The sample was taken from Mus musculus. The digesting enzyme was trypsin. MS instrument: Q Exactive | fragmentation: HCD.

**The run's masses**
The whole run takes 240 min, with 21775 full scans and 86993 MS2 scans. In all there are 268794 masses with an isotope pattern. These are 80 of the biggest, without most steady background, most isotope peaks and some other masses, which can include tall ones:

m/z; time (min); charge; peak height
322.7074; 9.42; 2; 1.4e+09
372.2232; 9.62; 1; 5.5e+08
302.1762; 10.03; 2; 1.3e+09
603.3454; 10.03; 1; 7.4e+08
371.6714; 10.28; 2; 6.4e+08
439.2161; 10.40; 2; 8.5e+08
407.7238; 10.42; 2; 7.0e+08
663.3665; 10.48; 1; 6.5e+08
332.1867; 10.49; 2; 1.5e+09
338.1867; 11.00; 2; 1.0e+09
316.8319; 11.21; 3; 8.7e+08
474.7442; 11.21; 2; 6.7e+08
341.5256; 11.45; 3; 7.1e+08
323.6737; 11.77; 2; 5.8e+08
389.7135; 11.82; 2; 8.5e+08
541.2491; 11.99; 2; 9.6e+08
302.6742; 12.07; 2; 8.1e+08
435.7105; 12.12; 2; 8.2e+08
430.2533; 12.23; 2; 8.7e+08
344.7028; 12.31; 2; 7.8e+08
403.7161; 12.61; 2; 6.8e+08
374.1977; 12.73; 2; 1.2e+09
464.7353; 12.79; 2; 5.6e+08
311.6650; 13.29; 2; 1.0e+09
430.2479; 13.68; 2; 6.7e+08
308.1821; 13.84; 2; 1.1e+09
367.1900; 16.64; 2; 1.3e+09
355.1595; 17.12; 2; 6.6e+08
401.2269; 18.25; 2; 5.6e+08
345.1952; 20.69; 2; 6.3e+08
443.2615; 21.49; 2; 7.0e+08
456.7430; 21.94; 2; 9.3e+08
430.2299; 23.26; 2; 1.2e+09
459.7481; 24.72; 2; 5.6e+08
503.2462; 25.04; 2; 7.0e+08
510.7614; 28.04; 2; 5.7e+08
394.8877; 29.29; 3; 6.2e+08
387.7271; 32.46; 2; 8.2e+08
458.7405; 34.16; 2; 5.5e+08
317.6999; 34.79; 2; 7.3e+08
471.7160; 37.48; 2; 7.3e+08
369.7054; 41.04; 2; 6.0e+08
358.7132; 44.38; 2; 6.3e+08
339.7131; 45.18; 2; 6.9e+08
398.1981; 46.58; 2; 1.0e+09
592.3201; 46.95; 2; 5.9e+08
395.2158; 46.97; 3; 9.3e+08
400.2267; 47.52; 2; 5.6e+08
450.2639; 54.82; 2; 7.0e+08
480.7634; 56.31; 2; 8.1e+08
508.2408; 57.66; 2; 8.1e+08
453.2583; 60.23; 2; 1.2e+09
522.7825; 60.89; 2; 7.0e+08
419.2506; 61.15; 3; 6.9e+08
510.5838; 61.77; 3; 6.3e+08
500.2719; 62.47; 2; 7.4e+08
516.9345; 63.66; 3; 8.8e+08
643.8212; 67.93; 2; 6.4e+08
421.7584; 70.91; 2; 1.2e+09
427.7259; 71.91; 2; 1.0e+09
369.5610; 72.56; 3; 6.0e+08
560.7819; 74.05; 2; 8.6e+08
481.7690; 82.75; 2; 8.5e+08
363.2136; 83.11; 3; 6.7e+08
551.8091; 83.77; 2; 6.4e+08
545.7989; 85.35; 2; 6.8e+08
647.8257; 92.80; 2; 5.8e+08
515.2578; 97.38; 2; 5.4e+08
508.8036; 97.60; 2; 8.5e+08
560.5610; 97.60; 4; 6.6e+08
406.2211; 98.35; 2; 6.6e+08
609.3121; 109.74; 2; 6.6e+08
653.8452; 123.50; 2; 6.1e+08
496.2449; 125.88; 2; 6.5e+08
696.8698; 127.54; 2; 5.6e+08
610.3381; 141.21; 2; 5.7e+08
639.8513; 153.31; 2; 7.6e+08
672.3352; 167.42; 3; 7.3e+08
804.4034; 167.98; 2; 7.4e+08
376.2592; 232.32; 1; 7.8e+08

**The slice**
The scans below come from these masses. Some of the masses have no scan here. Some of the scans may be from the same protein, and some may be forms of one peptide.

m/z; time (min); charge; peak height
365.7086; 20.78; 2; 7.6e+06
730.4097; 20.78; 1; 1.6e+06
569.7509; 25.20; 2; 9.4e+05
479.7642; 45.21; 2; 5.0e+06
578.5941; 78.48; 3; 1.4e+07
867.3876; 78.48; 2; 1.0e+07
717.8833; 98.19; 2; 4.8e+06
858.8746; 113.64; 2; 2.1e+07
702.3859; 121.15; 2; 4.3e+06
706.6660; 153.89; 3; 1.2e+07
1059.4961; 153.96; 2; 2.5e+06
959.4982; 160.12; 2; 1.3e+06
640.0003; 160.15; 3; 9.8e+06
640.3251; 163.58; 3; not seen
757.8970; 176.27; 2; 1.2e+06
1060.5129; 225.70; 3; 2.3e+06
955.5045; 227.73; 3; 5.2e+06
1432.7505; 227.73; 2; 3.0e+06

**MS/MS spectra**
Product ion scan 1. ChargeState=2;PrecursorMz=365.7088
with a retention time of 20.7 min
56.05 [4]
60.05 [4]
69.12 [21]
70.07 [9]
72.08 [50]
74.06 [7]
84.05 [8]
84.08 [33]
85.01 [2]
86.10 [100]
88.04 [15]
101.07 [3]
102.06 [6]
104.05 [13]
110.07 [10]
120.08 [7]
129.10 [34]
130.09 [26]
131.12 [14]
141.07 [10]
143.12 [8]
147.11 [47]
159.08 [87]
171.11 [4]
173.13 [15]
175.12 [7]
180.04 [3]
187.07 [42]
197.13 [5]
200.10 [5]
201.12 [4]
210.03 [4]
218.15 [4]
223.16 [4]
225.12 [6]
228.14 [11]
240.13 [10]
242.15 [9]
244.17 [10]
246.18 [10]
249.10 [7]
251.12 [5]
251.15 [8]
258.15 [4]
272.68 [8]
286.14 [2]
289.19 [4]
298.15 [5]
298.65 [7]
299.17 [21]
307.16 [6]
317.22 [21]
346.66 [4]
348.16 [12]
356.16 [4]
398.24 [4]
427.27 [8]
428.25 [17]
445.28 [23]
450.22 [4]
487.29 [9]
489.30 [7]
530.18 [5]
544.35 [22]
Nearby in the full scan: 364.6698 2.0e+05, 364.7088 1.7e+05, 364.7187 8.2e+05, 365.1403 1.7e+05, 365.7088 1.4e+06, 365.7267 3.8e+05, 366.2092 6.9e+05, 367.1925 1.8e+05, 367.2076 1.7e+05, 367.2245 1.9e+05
Call: DAVQAVK
Confidence: 98%
Protein: Protein odr-4 homolog (Odr4, Q4PJX1)
Ions assigned:
72.08  immonium V
84.05  immonium Q-NH3
84.08  immonium K-NH3
88.04  a1
101.07  immonium Q
129.10  y1-H2O
130.09  y1-NH3
143.12  int. AV-CO
147.11  y1
159.08  a2
171.11  int. AV
187.07  b2
200.10  int. QA
228.14  int. VQ
246.18  y2
258.15  a3
272.68  y5^2+
286.14  b3
299.17  int. AVQ
317.22  y3
398.24  int. VQAV
427.27  y4-H2O
428.25  y4-NH3
445.28  y4
544.35  y5

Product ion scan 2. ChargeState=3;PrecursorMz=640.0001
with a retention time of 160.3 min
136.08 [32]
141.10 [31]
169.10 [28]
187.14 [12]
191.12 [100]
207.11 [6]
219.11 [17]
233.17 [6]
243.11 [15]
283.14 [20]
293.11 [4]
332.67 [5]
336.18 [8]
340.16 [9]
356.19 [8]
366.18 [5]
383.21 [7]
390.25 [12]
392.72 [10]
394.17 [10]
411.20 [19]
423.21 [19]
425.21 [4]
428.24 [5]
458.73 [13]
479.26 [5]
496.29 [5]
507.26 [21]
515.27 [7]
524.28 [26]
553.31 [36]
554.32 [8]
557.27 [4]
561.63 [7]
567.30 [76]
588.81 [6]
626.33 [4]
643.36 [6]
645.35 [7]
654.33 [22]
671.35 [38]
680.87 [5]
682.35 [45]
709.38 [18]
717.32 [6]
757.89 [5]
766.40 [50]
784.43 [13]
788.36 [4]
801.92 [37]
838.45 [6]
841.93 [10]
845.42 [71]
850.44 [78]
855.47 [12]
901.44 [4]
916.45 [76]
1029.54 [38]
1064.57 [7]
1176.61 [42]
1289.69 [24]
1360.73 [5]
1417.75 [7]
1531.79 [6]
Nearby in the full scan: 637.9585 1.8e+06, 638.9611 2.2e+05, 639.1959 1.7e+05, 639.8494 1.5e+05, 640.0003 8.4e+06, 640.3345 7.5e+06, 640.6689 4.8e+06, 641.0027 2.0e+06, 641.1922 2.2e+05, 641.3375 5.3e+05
Call: AFPANGALFLAYEYSRK
Confidence: 99%
Protein: Mitochondrial ornithine transporter 1 (Slc25a15, Q9WVD5)
Ions assigned:
136.08  immonium Y
141.10  int. PA-CO
169.10  int. PA
191.12  a2
219.11  b2
243.11  int. ANG
283.14  int. PAN
293.11  int. YE
332.67  y5-H2O^2+
340.16  int. PANG
356.19  int. NGAL
390.25  y3
411.20  int. PANGA
423.21  y6^2+
458.73  y7^2+
515.27  y8^2+
524.28  int. PANGAL
553.31  y4
567.30  y15^3+
588.81  y9^2+
645.35  y10^2+
680.87  y11^2+
682.35  y5
709.38  y12^2+
757.89  y13-NH3^2+
766.40  y13^2+
801.92  y14^2+
841.93  y15-NH3^2+
845.42  y6
850.44  y15^2+
916.45  y7
1029.54  y8
1176.61  y9
1289.69  y10
1360.73  y11
1417.75  y12
1531.79  y13

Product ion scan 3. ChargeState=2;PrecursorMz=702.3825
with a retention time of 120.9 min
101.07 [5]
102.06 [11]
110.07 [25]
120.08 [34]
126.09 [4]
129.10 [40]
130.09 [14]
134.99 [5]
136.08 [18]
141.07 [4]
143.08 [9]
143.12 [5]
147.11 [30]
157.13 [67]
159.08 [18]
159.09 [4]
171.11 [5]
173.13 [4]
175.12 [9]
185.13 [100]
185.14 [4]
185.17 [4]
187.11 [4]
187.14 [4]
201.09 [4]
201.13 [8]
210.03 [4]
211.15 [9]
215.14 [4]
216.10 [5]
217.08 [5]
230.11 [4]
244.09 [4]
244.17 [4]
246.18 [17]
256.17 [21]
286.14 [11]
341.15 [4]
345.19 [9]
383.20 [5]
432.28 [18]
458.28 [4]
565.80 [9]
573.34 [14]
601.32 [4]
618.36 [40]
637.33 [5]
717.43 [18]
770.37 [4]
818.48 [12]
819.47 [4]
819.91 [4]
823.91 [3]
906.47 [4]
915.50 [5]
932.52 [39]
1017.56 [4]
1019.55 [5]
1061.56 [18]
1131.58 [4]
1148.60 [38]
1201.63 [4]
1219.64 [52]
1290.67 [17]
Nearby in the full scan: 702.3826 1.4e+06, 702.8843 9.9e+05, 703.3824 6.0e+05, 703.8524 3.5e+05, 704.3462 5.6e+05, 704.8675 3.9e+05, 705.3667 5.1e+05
Call: IAASQ[Deamidated]NTVWSVVK
Confidence: 99%
Protein: Mitochondrial ornithine transporter 1 (Slc25a15, Q9WVD5)
Ions assigned:
129.10  y1-H2O
130.09  y1-NH3
141.07  int. AS-H2O
143.08  int. AA
147.11  y1
157.13  a2
159.08  int. AS
159.09  immonium W
173.13  int. TV-CO
185.13  b2
187.11  int. SV
201.13  int. TV
216.10  int. NT
217.08  int. SQ[Deamidated]
230.11  int. AAS
244.09  int. Q[Deamidated]N
246.18  y2
256.17  b3
432.28  y4
565.80  y10-H2O^2+
601.32  y11-H2O^2+
618.36  y5
637.33  y12-NH3^2+
717.43  y6
818.48  y7
915.50  y8-NH3
932.52  y8
1061.56  y9
1148.60  y10
1201.63  y11-H2O
1219.64  y11
1290.67  y12

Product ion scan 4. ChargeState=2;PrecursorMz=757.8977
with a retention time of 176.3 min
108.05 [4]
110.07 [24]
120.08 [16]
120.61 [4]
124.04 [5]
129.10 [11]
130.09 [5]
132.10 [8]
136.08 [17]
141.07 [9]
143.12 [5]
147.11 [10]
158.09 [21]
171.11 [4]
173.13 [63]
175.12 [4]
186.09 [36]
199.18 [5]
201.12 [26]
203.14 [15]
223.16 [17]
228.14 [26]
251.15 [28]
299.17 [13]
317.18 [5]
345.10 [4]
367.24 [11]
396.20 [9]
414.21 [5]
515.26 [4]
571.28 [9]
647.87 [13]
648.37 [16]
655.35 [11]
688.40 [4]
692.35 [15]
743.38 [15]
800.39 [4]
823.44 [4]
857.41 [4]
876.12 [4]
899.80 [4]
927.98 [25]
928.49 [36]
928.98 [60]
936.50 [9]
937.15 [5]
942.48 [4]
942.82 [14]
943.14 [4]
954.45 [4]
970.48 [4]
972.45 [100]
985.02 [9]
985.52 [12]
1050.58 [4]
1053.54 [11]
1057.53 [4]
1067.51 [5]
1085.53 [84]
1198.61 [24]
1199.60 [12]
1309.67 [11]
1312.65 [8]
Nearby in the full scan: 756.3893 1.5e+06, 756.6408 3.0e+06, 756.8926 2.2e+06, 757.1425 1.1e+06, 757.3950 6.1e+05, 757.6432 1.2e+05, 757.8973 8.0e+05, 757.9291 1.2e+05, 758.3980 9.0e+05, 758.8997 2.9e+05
Call: ISAWEGRREASPR
Confidence: 35%
Protein: DENN domain-containing protein 2B (Dennd2b, Q924W7), if the peptide is right
Ions assigned:
158.09  y1-NH3
173.13  a2
175.12  y1
201.12  b2
692.35  y12-H2O^2+
800.39  b7
928.49  y8
1057.53  y9
1067.51  b9-H2O
1085.53  b9

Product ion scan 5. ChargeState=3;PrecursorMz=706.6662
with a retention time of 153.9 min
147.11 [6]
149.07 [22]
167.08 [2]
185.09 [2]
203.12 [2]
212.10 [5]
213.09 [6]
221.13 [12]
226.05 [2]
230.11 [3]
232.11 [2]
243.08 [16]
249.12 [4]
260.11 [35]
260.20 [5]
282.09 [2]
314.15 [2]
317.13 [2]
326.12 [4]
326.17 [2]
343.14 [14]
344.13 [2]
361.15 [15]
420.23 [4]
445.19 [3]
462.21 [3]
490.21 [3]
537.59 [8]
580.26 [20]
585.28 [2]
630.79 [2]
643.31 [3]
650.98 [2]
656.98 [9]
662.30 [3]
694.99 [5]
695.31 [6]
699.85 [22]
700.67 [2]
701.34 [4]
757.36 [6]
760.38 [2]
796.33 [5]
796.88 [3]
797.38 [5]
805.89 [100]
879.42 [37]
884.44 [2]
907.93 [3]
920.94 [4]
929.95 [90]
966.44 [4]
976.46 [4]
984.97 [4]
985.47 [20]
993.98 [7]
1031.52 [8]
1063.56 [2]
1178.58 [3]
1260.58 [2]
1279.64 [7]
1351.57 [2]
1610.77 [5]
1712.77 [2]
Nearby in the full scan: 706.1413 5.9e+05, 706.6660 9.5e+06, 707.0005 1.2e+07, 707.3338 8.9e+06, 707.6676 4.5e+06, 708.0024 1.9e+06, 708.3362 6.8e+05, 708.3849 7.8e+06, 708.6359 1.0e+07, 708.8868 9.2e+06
Call: MQTFPDLYRGLTDC[Carbamidomethyl]C[Carbamidomethyl]LK
Confidence: 99%
Protein: Mitochondrial ornithine transporter 1 (Slc25a15, Q9WVD5)
Ions assigned:
147.11  y1
185.09  int. PD-CO
212.10  int. QT-H2O
213.09  int. PD
221.13  int. TF-CO
230.11  int. QT
232.11  a2
243.08  b2-NH3
249.12  int. TF
260.11  b2
260.20  y2
326.17  int. PDL
343.14  b3-H2O
344.13  b3-NH3
361.15  b3
420.23  y3
490.21  b4-H2O
580.26  y4
643.31  y10^2+
699.85  y11^2+
700.67  p-H2O^3+
757.36  y12^2+
796.33  y6
796.88  y13-H2O^2+
797.38  y13-NH3^2+
805.89  y13^2+
879.42  y14^2+
920.94  y15-H2O^2+
929.95  y15^2+
966.44  y8
984.97  y16-H2O^2+
985.47  y16-NH3^2+
993.98  y16^2+
1610.77  y13

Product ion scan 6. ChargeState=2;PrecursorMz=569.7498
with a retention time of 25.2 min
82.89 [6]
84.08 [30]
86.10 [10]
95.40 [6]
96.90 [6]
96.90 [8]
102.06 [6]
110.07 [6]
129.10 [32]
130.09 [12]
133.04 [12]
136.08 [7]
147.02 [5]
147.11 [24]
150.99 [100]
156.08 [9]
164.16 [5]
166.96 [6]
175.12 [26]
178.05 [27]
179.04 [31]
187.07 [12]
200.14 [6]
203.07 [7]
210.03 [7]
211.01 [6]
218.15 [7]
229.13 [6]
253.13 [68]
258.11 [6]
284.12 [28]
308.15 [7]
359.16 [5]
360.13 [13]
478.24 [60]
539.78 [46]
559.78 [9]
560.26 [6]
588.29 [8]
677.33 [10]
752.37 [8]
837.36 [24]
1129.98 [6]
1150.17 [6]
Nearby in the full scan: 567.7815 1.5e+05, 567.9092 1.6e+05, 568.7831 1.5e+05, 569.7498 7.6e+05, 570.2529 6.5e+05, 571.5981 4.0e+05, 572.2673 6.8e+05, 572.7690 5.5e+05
Call: DSVC[Carbamidomethyl]AQPQPH
Confidence: 99%
Protein: 60 kDa lysophospholipase (Aspg, A0JNU3)
Ions assigned:
110.07  immonium H
133.04  immonium C(cam)
156.08  y1
203.07  b2
253.13  y2
284.12  b3-H2O
360.13  int. C[Carbamidomethyl]AQ
478.24  y4
677.33  y6
837.36  y7

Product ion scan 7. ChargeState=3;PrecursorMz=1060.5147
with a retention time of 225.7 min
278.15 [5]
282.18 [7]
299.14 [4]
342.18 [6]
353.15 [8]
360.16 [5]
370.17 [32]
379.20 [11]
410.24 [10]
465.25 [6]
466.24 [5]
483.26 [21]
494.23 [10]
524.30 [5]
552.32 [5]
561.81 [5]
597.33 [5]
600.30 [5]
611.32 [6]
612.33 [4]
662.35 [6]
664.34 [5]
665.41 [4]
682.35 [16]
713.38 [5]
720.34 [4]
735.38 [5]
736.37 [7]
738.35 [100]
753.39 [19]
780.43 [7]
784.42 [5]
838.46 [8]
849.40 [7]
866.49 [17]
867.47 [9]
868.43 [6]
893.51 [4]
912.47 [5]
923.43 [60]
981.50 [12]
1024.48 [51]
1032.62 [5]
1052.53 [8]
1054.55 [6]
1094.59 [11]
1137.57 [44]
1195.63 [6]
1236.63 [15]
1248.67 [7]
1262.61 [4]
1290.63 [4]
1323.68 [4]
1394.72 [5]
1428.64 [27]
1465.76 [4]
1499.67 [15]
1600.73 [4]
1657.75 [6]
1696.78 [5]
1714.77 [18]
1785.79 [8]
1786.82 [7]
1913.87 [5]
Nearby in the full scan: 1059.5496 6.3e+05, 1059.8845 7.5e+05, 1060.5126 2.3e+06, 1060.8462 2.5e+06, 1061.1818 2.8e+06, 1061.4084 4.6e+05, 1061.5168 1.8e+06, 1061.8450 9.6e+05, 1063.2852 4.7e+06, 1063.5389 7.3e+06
Call: no peptide assigned

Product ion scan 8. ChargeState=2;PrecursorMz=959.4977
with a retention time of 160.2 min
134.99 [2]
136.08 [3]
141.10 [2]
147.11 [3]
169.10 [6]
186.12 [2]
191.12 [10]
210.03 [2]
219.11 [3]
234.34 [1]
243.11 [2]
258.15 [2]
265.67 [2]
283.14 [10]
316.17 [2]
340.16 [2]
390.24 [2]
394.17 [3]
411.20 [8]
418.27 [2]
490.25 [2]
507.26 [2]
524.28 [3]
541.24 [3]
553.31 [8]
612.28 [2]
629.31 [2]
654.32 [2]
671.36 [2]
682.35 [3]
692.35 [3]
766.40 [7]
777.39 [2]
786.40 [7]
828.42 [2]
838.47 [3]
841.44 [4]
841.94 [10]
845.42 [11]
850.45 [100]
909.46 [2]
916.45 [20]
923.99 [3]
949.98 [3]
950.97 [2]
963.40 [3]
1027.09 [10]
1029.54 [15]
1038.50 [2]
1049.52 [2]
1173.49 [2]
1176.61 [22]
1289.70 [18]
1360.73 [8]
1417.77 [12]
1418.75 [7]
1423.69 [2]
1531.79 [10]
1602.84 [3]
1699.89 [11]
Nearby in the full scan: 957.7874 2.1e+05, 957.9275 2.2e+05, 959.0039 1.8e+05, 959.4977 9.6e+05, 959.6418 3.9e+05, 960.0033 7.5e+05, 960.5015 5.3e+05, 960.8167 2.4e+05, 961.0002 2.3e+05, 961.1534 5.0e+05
The same neutral mass as scan 2, in a different charge state and at about the same time. Recurring here: that scan's y8, y9, y10, y11, y12, y13, y13^2+ and y15^2+.
Call: AFPANGALFLAYEYSRK
Confidence: 99%
Protein: Mitochondrial ornithine transporter 1 (Slc25a15, Q9WVD5)
Ions assigned:
136.08  immonium Y
141.10  int. PA-CO
147.11  y1
169.10  int. PA
191.12  a2
219.11  b2
243.11  int. ANG
283.14  int. PAN
316.17  b3
340.16  int. PANG
390.24  y3
411.20  int. PANGA
524.28  int. PANGAL
541.24  b6-NH3
553.31  y4
612.28  b7-NH3
629.31  b7
682.35  y5
766.40  y13^2+
841.44  y15-H2O^2+
841.94  y15-NH3^2+
845.42  y6
850.45  y15^2+
916.45  y7
923.99  y16^2+
1029.54  y8
1176.61  y9
1289.70  y10
1360.73  y11
1417.77  y12
1531.79  y13
1602.84  y14
1699.89  y15

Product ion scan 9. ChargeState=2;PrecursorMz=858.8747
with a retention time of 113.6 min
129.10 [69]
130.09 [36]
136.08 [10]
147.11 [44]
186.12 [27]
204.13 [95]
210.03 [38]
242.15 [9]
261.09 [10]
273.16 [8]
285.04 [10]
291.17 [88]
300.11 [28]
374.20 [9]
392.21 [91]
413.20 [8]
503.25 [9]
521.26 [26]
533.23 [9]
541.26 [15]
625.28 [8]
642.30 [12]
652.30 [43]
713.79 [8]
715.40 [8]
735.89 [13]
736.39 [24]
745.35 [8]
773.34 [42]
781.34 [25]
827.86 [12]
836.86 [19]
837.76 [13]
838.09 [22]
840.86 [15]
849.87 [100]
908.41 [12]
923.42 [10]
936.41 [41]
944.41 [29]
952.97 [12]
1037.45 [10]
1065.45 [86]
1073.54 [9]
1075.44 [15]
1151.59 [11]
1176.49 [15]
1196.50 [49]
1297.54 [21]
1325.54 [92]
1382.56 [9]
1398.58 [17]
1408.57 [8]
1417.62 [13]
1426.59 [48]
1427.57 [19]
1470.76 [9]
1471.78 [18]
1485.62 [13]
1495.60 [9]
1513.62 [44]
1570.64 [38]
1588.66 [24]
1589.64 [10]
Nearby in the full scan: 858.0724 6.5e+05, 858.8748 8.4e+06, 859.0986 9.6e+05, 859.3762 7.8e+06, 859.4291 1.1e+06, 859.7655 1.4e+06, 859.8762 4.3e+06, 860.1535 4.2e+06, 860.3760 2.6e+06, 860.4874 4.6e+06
Call: C[Pyro-carbamidomethyl]RLQTMYEMETSGK
Confidence: 75%
Protein: Mitochondrial ornithine transporter 1 (Slc25a15, Q9WVD5), if the peptide is right
Ions assigned:
129.10  y1-H2O
130.09  y1-NH3
136.08  immonium Y
147.11  y1
186.12  y2-H2O
204.13  y2
242.15  int. LQ
261.09  int. EM
273.16  y3-H2O
291.17  y3
300.11  b2
374.20  y4-H2O
392.21  y4
413.20  b3
503.25  y5-H2O
521.26  y5
533.23  b8^2+
541.26  b4
625.28  b5-NH3
642.30  b5
652.30  y6
713.79  b11^2+
745.35  a6
773.34  b6
781.34  y7
849.87  p-H2O^2+
908.41  a7
936.41  b7
944.41  y8
1037.45  a8
1065.45  b8
1075.44  y9
1176.49  y10
1196.50  b9
1297.54  a10
1325.54  b10
1398.58  a11
1408.57  b11-H2O
1417.62  y12
1426.59  b11
1485.62  a12
1495.60  b12-H2O
1513.62  b12
1570.64  b13

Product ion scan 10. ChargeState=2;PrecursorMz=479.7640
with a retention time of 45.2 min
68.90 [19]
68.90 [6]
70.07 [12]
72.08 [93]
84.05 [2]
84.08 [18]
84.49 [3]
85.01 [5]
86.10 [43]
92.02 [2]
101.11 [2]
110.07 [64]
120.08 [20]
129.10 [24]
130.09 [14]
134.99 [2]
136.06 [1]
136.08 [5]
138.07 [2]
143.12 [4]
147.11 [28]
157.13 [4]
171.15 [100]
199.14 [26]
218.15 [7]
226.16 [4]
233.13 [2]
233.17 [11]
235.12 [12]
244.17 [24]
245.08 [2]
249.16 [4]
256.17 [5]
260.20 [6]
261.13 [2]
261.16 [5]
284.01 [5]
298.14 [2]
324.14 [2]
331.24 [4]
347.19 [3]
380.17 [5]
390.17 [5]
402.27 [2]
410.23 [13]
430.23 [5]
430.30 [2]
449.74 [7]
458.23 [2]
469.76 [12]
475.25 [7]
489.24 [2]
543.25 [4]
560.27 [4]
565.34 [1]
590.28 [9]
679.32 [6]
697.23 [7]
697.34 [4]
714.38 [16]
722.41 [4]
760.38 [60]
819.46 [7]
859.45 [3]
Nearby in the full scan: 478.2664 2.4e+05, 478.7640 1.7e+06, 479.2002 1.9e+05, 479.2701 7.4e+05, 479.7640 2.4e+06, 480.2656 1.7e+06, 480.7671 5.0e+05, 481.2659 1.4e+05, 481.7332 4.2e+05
Call: VVGLDQQ[Deamidated]AK
Confidence: 98%
Protein: Mitochondrial ornithine transporter 1 (Slc25a15, Q9WVD5)
Ions assigned:
72.08  immonium V
84.05  immonium Q-NH3
84.08  immonium K-NH3
86.10  immonium L/I
101.11  immonium K
129.10  y1-H2O
130.09  y1-NH3
147.11  y1
171.15  a2
199.14  b2
218.15  y2
256.17  b3
347.19  y3
430.23  y8^2+
458.23  y4-NH3
475.25  y4
590.28  y5
760.38  y7
859.45  y8

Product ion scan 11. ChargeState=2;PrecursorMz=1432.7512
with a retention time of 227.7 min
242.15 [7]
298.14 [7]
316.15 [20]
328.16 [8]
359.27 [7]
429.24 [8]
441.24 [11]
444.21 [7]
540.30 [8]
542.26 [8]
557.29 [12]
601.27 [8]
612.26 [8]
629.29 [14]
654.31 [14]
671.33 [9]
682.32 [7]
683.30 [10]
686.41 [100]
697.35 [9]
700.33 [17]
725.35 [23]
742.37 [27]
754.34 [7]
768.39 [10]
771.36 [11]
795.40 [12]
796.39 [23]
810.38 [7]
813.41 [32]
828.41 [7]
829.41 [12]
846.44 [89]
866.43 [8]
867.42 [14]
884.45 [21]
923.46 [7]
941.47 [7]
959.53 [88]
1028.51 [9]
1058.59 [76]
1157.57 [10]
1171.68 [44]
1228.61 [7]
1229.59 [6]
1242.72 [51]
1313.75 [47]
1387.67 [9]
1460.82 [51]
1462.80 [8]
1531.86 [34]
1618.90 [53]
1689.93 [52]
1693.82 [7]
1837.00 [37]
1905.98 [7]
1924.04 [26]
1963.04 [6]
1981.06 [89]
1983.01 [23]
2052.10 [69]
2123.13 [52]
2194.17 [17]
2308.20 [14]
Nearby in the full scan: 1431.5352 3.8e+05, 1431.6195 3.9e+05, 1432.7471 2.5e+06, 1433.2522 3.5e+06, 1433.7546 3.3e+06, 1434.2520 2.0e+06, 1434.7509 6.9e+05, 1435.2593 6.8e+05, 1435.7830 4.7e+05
Call: LSDLQNAAAGSFASAFAALVLC[Carbamidomethyl]PTELVK
Confidence: 99%
Protein: Mitochondrial ornithine transporter 1 (Slc25a15, Q9WVD5)
Ions assigned:
242.15  int. LQ
298.14  b3-H2O
316.15  b3
359.27  y3
429.24  b4
441.24  int. PTEL
444.21  int. SDLQ
557.29  b5
654.31  b6-NH3
671.33  b6
686.41  y6
725.35  b7-NH3
742.37  b7
795.40  b8-H2O
796.39  b8-NH3
813.41  b8
829.41  y7-NH3
846.44  y7
866.43  b9-H2O
867.42  b9-NH3
884.45  b9
923.46  b10-H2O
941.47  b10
959.53  y8
1028.51  b11
1058.59  y9
1157.57  b12-H2O
1171.68  y10
1228.61  b13-H2O
1229.59  b13-NH3
1242.72  y11
1313.75  y12
1460.82  y13
1531.86  y14
1618.90  y15
1689.93  y16
1693.82  b18
1837.00  y17
1905.98  b20
1924.04  y18
1963.04  y19-H2O
1981.06  y19
2052.10  y20
2123.13  y21
2194.17  y22
2308.20  y23

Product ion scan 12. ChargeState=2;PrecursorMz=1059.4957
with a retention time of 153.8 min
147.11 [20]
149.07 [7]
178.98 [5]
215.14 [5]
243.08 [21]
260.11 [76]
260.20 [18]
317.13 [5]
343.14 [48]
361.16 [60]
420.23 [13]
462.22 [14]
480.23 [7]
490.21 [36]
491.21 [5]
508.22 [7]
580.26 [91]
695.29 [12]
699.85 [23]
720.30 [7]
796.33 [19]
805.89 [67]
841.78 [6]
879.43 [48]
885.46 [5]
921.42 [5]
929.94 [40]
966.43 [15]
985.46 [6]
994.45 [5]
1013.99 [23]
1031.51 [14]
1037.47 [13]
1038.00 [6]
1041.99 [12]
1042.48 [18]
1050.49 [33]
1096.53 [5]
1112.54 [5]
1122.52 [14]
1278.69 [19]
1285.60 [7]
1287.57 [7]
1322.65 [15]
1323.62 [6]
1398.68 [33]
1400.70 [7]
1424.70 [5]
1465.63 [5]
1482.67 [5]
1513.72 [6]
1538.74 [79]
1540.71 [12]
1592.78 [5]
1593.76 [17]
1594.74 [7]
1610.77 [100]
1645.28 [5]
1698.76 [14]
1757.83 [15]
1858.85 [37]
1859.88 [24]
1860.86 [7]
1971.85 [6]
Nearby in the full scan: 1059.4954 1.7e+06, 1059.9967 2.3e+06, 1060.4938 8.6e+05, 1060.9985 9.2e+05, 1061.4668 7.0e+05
The same neutral mass as scan 5, in a different charge state and at about the same time. Shared peaks include that scan's y4, y6, y8, y11^2+, y13, y13^2+, y14^2+ and y15^2+.
Call: MQTFPDLYRGLTDC[Carbamidomethyl]C[Carbamidomethyl]LK
Confidence: 99%
Protein: Mitochondrial ornithine transporter 1 (Slc25a15, Q9WVD5)
Ions assigned:
147.11  y1
215.14  int. LT
243.08  b2-NH3
260.11  b2
260.20  y2
343.14  b3-H2O
361.16  b3
420.23  y3
480.23  a4
490.21  b4-H2O
508.22  b4
580.26  y4
695.29  y5
699.85  y11^2+
720.30  b6
796.33  y6
805.89  y13^2+
879.43  y14^2+
921.42  y15-NH3^2+
929.94  y15^2+
966.43  y8
985.46  y16-NH3^2+
1050.49  p-H2O^2+
1122.52  y9
1285.60  y10
1322.65  b11
1398.68  y11
1513.72  y12
1538.74  b13
1592.78  y13-H2O
1593.76  y13-NH3
1610.77  y13
1698.76  b14
1757.83  y14
1858.85  y15
1971.85  b16

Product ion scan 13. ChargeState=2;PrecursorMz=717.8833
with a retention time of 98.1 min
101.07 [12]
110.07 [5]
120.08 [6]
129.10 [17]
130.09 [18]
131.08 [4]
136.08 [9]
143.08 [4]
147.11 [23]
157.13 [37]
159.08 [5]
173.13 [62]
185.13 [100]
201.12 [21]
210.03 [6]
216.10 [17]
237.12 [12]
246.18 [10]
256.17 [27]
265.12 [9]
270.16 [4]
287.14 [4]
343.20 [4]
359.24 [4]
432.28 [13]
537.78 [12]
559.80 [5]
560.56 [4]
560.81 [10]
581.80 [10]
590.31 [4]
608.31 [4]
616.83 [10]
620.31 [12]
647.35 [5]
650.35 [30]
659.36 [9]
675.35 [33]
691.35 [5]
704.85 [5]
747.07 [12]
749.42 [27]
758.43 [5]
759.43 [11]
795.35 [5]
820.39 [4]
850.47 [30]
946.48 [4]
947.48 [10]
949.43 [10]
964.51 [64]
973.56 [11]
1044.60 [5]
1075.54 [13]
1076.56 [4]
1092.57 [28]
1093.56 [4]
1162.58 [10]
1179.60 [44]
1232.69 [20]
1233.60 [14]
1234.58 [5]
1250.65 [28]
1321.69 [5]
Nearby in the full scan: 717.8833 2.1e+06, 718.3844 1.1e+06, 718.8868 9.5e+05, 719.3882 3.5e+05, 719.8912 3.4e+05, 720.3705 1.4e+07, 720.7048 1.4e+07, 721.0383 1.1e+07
Against scan 3, this peptide measures about 31.00 Da heavier. The peaks in common include that scan's b2, b3, y1, y2 and y4. Shifted by that mass: that scan's y9 to 1092.57, y10 to 1179.60, y11 to 1250.65, y12 to 1321.69.
Call: IAASQNTVW[Dioxidation]SVVK
Confidence: 90%
Protein: Mitochondrial ornithine transporter 1 (Slc25a15, Q9WVD5)
Ions assigned:
101.07  immonium Q
129.10  y1-H2O
130.09  y1-NH3
131.08  int. AS-CO
143.08  int. AA
147.11  y1
157.13  a2
159.08  int. AS
173.13  int. TV-CO
185.13  b2
201.12  int. TV
216.10  int. SQ
246.18  y2
256.17  b3
287.14  int. ASQ
343.20  b4
432.28  y4
537.78  y9-H2O^2+
581.80  y10-NH3^2+
590.31  y10^2+
650.35  y5
749.42  y6
850.47  y7
947.48  y8-NH3
964.51  y8
1075.54  y9-NH3
1092.57  y9
1162.58  y10-NH3
1179.60  y10
1233.60  y11-NH3
1250.65  y11
1321.69  y12

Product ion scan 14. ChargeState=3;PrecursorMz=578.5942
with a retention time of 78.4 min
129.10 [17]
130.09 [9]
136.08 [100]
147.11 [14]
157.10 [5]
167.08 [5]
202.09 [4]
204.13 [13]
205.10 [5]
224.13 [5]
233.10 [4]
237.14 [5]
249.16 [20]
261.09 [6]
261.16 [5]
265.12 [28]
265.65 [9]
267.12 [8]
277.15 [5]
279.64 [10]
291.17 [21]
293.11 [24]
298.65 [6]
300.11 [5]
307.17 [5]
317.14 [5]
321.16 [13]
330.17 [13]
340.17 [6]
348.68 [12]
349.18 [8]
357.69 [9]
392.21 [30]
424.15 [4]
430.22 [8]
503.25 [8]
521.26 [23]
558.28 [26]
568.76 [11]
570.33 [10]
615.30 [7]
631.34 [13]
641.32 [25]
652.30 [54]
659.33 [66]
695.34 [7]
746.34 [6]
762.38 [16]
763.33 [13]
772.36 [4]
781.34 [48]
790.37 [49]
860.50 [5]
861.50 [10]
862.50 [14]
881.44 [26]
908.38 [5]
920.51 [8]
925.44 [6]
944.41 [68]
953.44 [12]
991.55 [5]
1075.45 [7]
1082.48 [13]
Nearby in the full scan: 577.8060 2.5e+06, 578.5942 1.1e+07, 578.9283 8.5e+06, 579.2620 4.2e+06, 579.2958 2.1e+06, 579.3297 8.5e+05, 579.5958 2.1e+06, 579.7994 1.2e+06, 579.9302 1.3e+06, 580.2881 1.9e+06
Call: C[Carbamidomethyl]RLQTMYEMETSGK
Confidence: 99%
Protein: Mitochondrial ornithine transporter 1 (Slc25a15, Q9WVD5)
Ions assigned:
129.10  y1-H2O
130.09  y1-NH3
136.08  immonium Y
147.11  y1
204.13  y2
205.10  int. TM-CO
233.10  int. TM
261.09  int. EM
265.12  int. YE-CO
279.64  b4^2+
291.17  y3
293.11  int. YE
300.11  b2-NH3
317.14  b2
321.16  b5-H2O^2+
330.17  b5^2+
392.21  y4
424.15  int. MYE
430.22  b3
503.25  y5-H2O
521.26  y5
558.28  b4
631.34  a5
641.32  b5-H2O
652.30  y6
659.33  b5
762.38  a6
763.33  y7-H2O
772.36  b6-H2O
781.34  y7
790.37  b6
925.44  a7
944.41  y8
953.44  b7
1075.45  y9
1082.48  b8

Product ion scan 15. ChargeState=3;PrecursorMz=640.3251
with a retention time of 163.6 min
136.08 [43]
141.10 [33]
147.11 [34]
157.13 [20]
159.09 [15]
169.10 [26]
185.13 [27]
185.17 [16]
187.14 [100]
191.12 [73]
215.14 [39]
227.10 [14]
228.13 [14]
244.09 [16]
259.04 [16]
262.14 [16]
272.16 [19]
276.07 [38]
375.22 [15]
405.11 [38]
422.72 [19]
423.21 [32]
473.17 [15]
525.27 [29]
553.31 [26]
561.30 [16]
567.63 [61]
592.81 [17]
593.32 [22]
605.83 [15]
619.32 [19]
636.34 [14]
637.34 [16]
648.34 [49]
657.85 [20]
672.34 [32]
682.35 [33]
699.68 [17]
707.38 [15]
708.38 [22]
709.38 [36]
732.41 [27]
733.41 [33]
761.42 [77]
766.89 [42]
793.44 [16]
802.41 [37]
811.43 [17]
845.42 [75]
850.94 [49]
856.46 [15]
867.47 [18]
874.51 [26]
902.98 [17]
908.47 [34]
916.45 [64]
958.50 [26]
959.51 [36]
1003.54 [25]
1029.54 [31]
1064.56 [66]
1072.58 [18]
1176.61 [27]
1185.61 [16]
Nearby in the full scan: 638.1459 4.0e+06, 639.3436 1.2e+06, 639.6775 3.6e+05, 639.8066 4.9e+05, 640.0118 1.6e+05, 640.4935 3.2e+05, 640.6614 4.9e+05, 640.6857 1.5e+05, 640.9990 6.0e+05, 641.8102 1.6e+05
Relative to scan 8, this peptide measures about 0.97 Da heavier. Shared peaks include scan 8's y1, y4, y5, y6, y7, y8 and y9. Moved by the same mass, divided by the ion's charge: scan 8's y13^2+ to 766.89, y15^2+ to 850.94.
Call: AFPAN[Deamidated]GALFLAYEYSRK
Confidence: 90%
Protein: Mitochondrial ornithine transporter 1 (Slc25a15, Q9WVD5)
Ions assigned:
136.08  immonium Y
147.11  y1
191.12  a2
244.09  int. AN[Deamidated]G
423.21  y6^2+
525.27  int. PAN[Deamidated]GAL
553.31  y4
567.63  y15^3+
636.34  y10-H2O^2+
682.35  y5
709.38  y12^2+
766.89  y13^2+
802.41  y14^2+
845.42  y6
850.94  y15^2+
916.45  y7
1003.54  b10
1029.54  y8
1176.61  y9

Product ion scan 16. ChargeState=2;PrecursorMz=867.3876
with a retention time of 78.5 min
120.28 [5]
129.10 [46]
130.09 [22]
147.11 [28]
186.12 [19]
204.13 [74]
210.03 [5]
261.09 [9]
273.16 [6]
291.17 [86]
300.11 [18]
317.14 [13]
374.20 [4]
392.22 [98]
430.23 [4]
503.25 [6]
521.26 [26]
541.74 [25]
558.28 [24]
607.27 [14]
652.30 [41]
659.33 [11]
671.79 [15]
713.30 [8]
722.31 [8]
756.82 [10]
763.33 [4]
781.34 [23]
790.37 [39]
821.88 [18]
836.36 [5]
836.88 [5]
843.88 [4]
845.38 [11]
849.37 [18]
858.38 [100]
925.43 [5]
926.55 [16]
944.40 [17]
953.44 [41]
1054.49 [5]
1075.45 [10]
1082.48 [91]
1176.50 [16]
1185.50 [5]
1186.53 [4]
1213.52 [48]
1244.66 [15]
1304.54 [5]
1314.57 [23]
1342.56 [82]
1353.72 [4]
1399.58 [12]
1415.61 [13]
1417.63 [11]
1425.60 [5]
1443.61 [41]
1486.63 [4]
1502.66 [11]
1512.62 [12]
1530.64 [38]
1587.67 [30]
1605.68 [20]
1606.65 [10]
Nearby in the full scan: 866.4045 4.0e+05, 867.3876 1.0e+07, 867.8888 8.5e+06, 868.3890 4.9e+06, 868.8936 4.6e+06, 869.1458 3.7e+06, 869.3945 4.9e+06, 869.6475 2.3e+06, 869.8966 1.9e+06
Same neutral mass as scan 14, in a different charge state and at about the same time. Recurring here: scan 14's y2, y3, y4, y5, y6, y7, y8 and y9.
Call: C[Carbamidomethyl]RLQTMYEMETSGK
Confidence: 99%
Protein: Mitochondrial ornithine transporter 1 (Slc25a15, Q9WVD5)
Ions assigned:
129.10  y1-H2O
130.09  y1-NH3
147.11  y1
186.12  y2-H2O
204.13  y2
261.09  int. EM
273.16  y3-H2O
291.17  y3
300.11  b2-NH3
317.14  b2
374.20  y4-H2O
392.22  y4
430.23  b3
503.25  y5-H2O
521.26  y5
541.74  b8^2+
558.28  b4
607.27  b9^2+
652.30  y6
659.33  b5
671.79  b10^2+
713.30  b11-H2O^2+
722.31  b11^2+
756.82  b12-H2O^2+
763.33  y7-H2O
781.34  y7
790.37  b6
858.38  p-H2O^2+
944.40  y8
953.44  b7
1054.49  a8
1075.45  y9
1082.48  b8
1176.50  y10
1213.52  b9
1314.57  a10
1342.56  b10
1415.61  a11
1417.63  y12
1425.60  b11-H2O
1443.61  b11
1512.62  b12-H2O
1530.64  b12
1587.67  b13

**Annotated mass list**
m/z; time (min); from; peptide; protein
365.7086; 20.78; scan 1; DAVQAVK; Odr4
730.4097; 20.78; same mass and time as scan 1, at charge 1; DAVQAVK; Odr4
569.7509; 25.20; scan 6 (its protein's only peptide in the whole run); DSVC[Carbamidomethyl]AQPQPH; Aspg (rests on one peptide)
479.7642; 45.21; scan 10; VVGLDQQ[Deamidated]AK; Slc25a15
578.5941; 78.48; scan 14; C[Carbamidomethyl]RLQTMYEMETSGK; Slc25a15
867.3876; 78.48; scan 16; C[Carbamidomethyl]RLQTMYEMETSGK; Slc25a15
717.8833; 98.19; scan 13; IAASQNTVW[Dioxidation]SVVK; Slc25a15
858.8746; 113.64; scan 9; C[Pyro-carbamidomethyl]RLQTMYEMETSGK (uncertain); Slc25a15, if the peptide is right
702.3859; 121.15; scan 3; IAASQ[Deamidated]NTVWSVVK; Slc25a15
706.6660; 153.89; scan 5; MQTFPDLYRGLTDC[Carbamidomethyl]C[Carbamidomethyl]LK; Slc25a15
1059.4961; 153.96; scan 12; MQTFPDLYRGLTDC[Carbamidomethyl]C[Carbamidomethyl]LK; Slc25a15
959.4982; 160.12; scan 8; AFPANGALFLAYEYSRK; Slc25a15
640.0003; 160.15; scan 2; AFPANGALFLAYEYSRK; Slc25a15
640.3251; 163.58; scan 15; AFPAN[Deamidated]GALFLAYEYSRK; Slc25a15
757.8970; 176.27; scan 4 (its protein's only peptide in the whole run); ISAWEGRREASPR (only a guess); Dennd2b, if the peptide is right (rests on one peptide)
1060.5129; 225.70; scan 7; unknown; -
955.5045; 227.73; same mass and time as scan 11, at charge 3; LSDLQNAAAGSFASAFAALVLC[Carbamidomethyl]PTELVK; Slc25a15
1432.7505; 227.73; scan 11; LSDLQNAAAGSFASAFAALVLC[Carbamidomethyl]PTELVK; Slc25a15

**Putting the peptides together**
- Scans 2, 3, 5, 8, 10, 11, 12, 13, 14, 15 and 16: 6 peptides of Mitochondrial ornithine transporter 1 (Slc25a15, Q9WVD5). These scans cover residues 37-53, 95-158 and 276-292 of its 301 residues. Scan 9 may belong here too.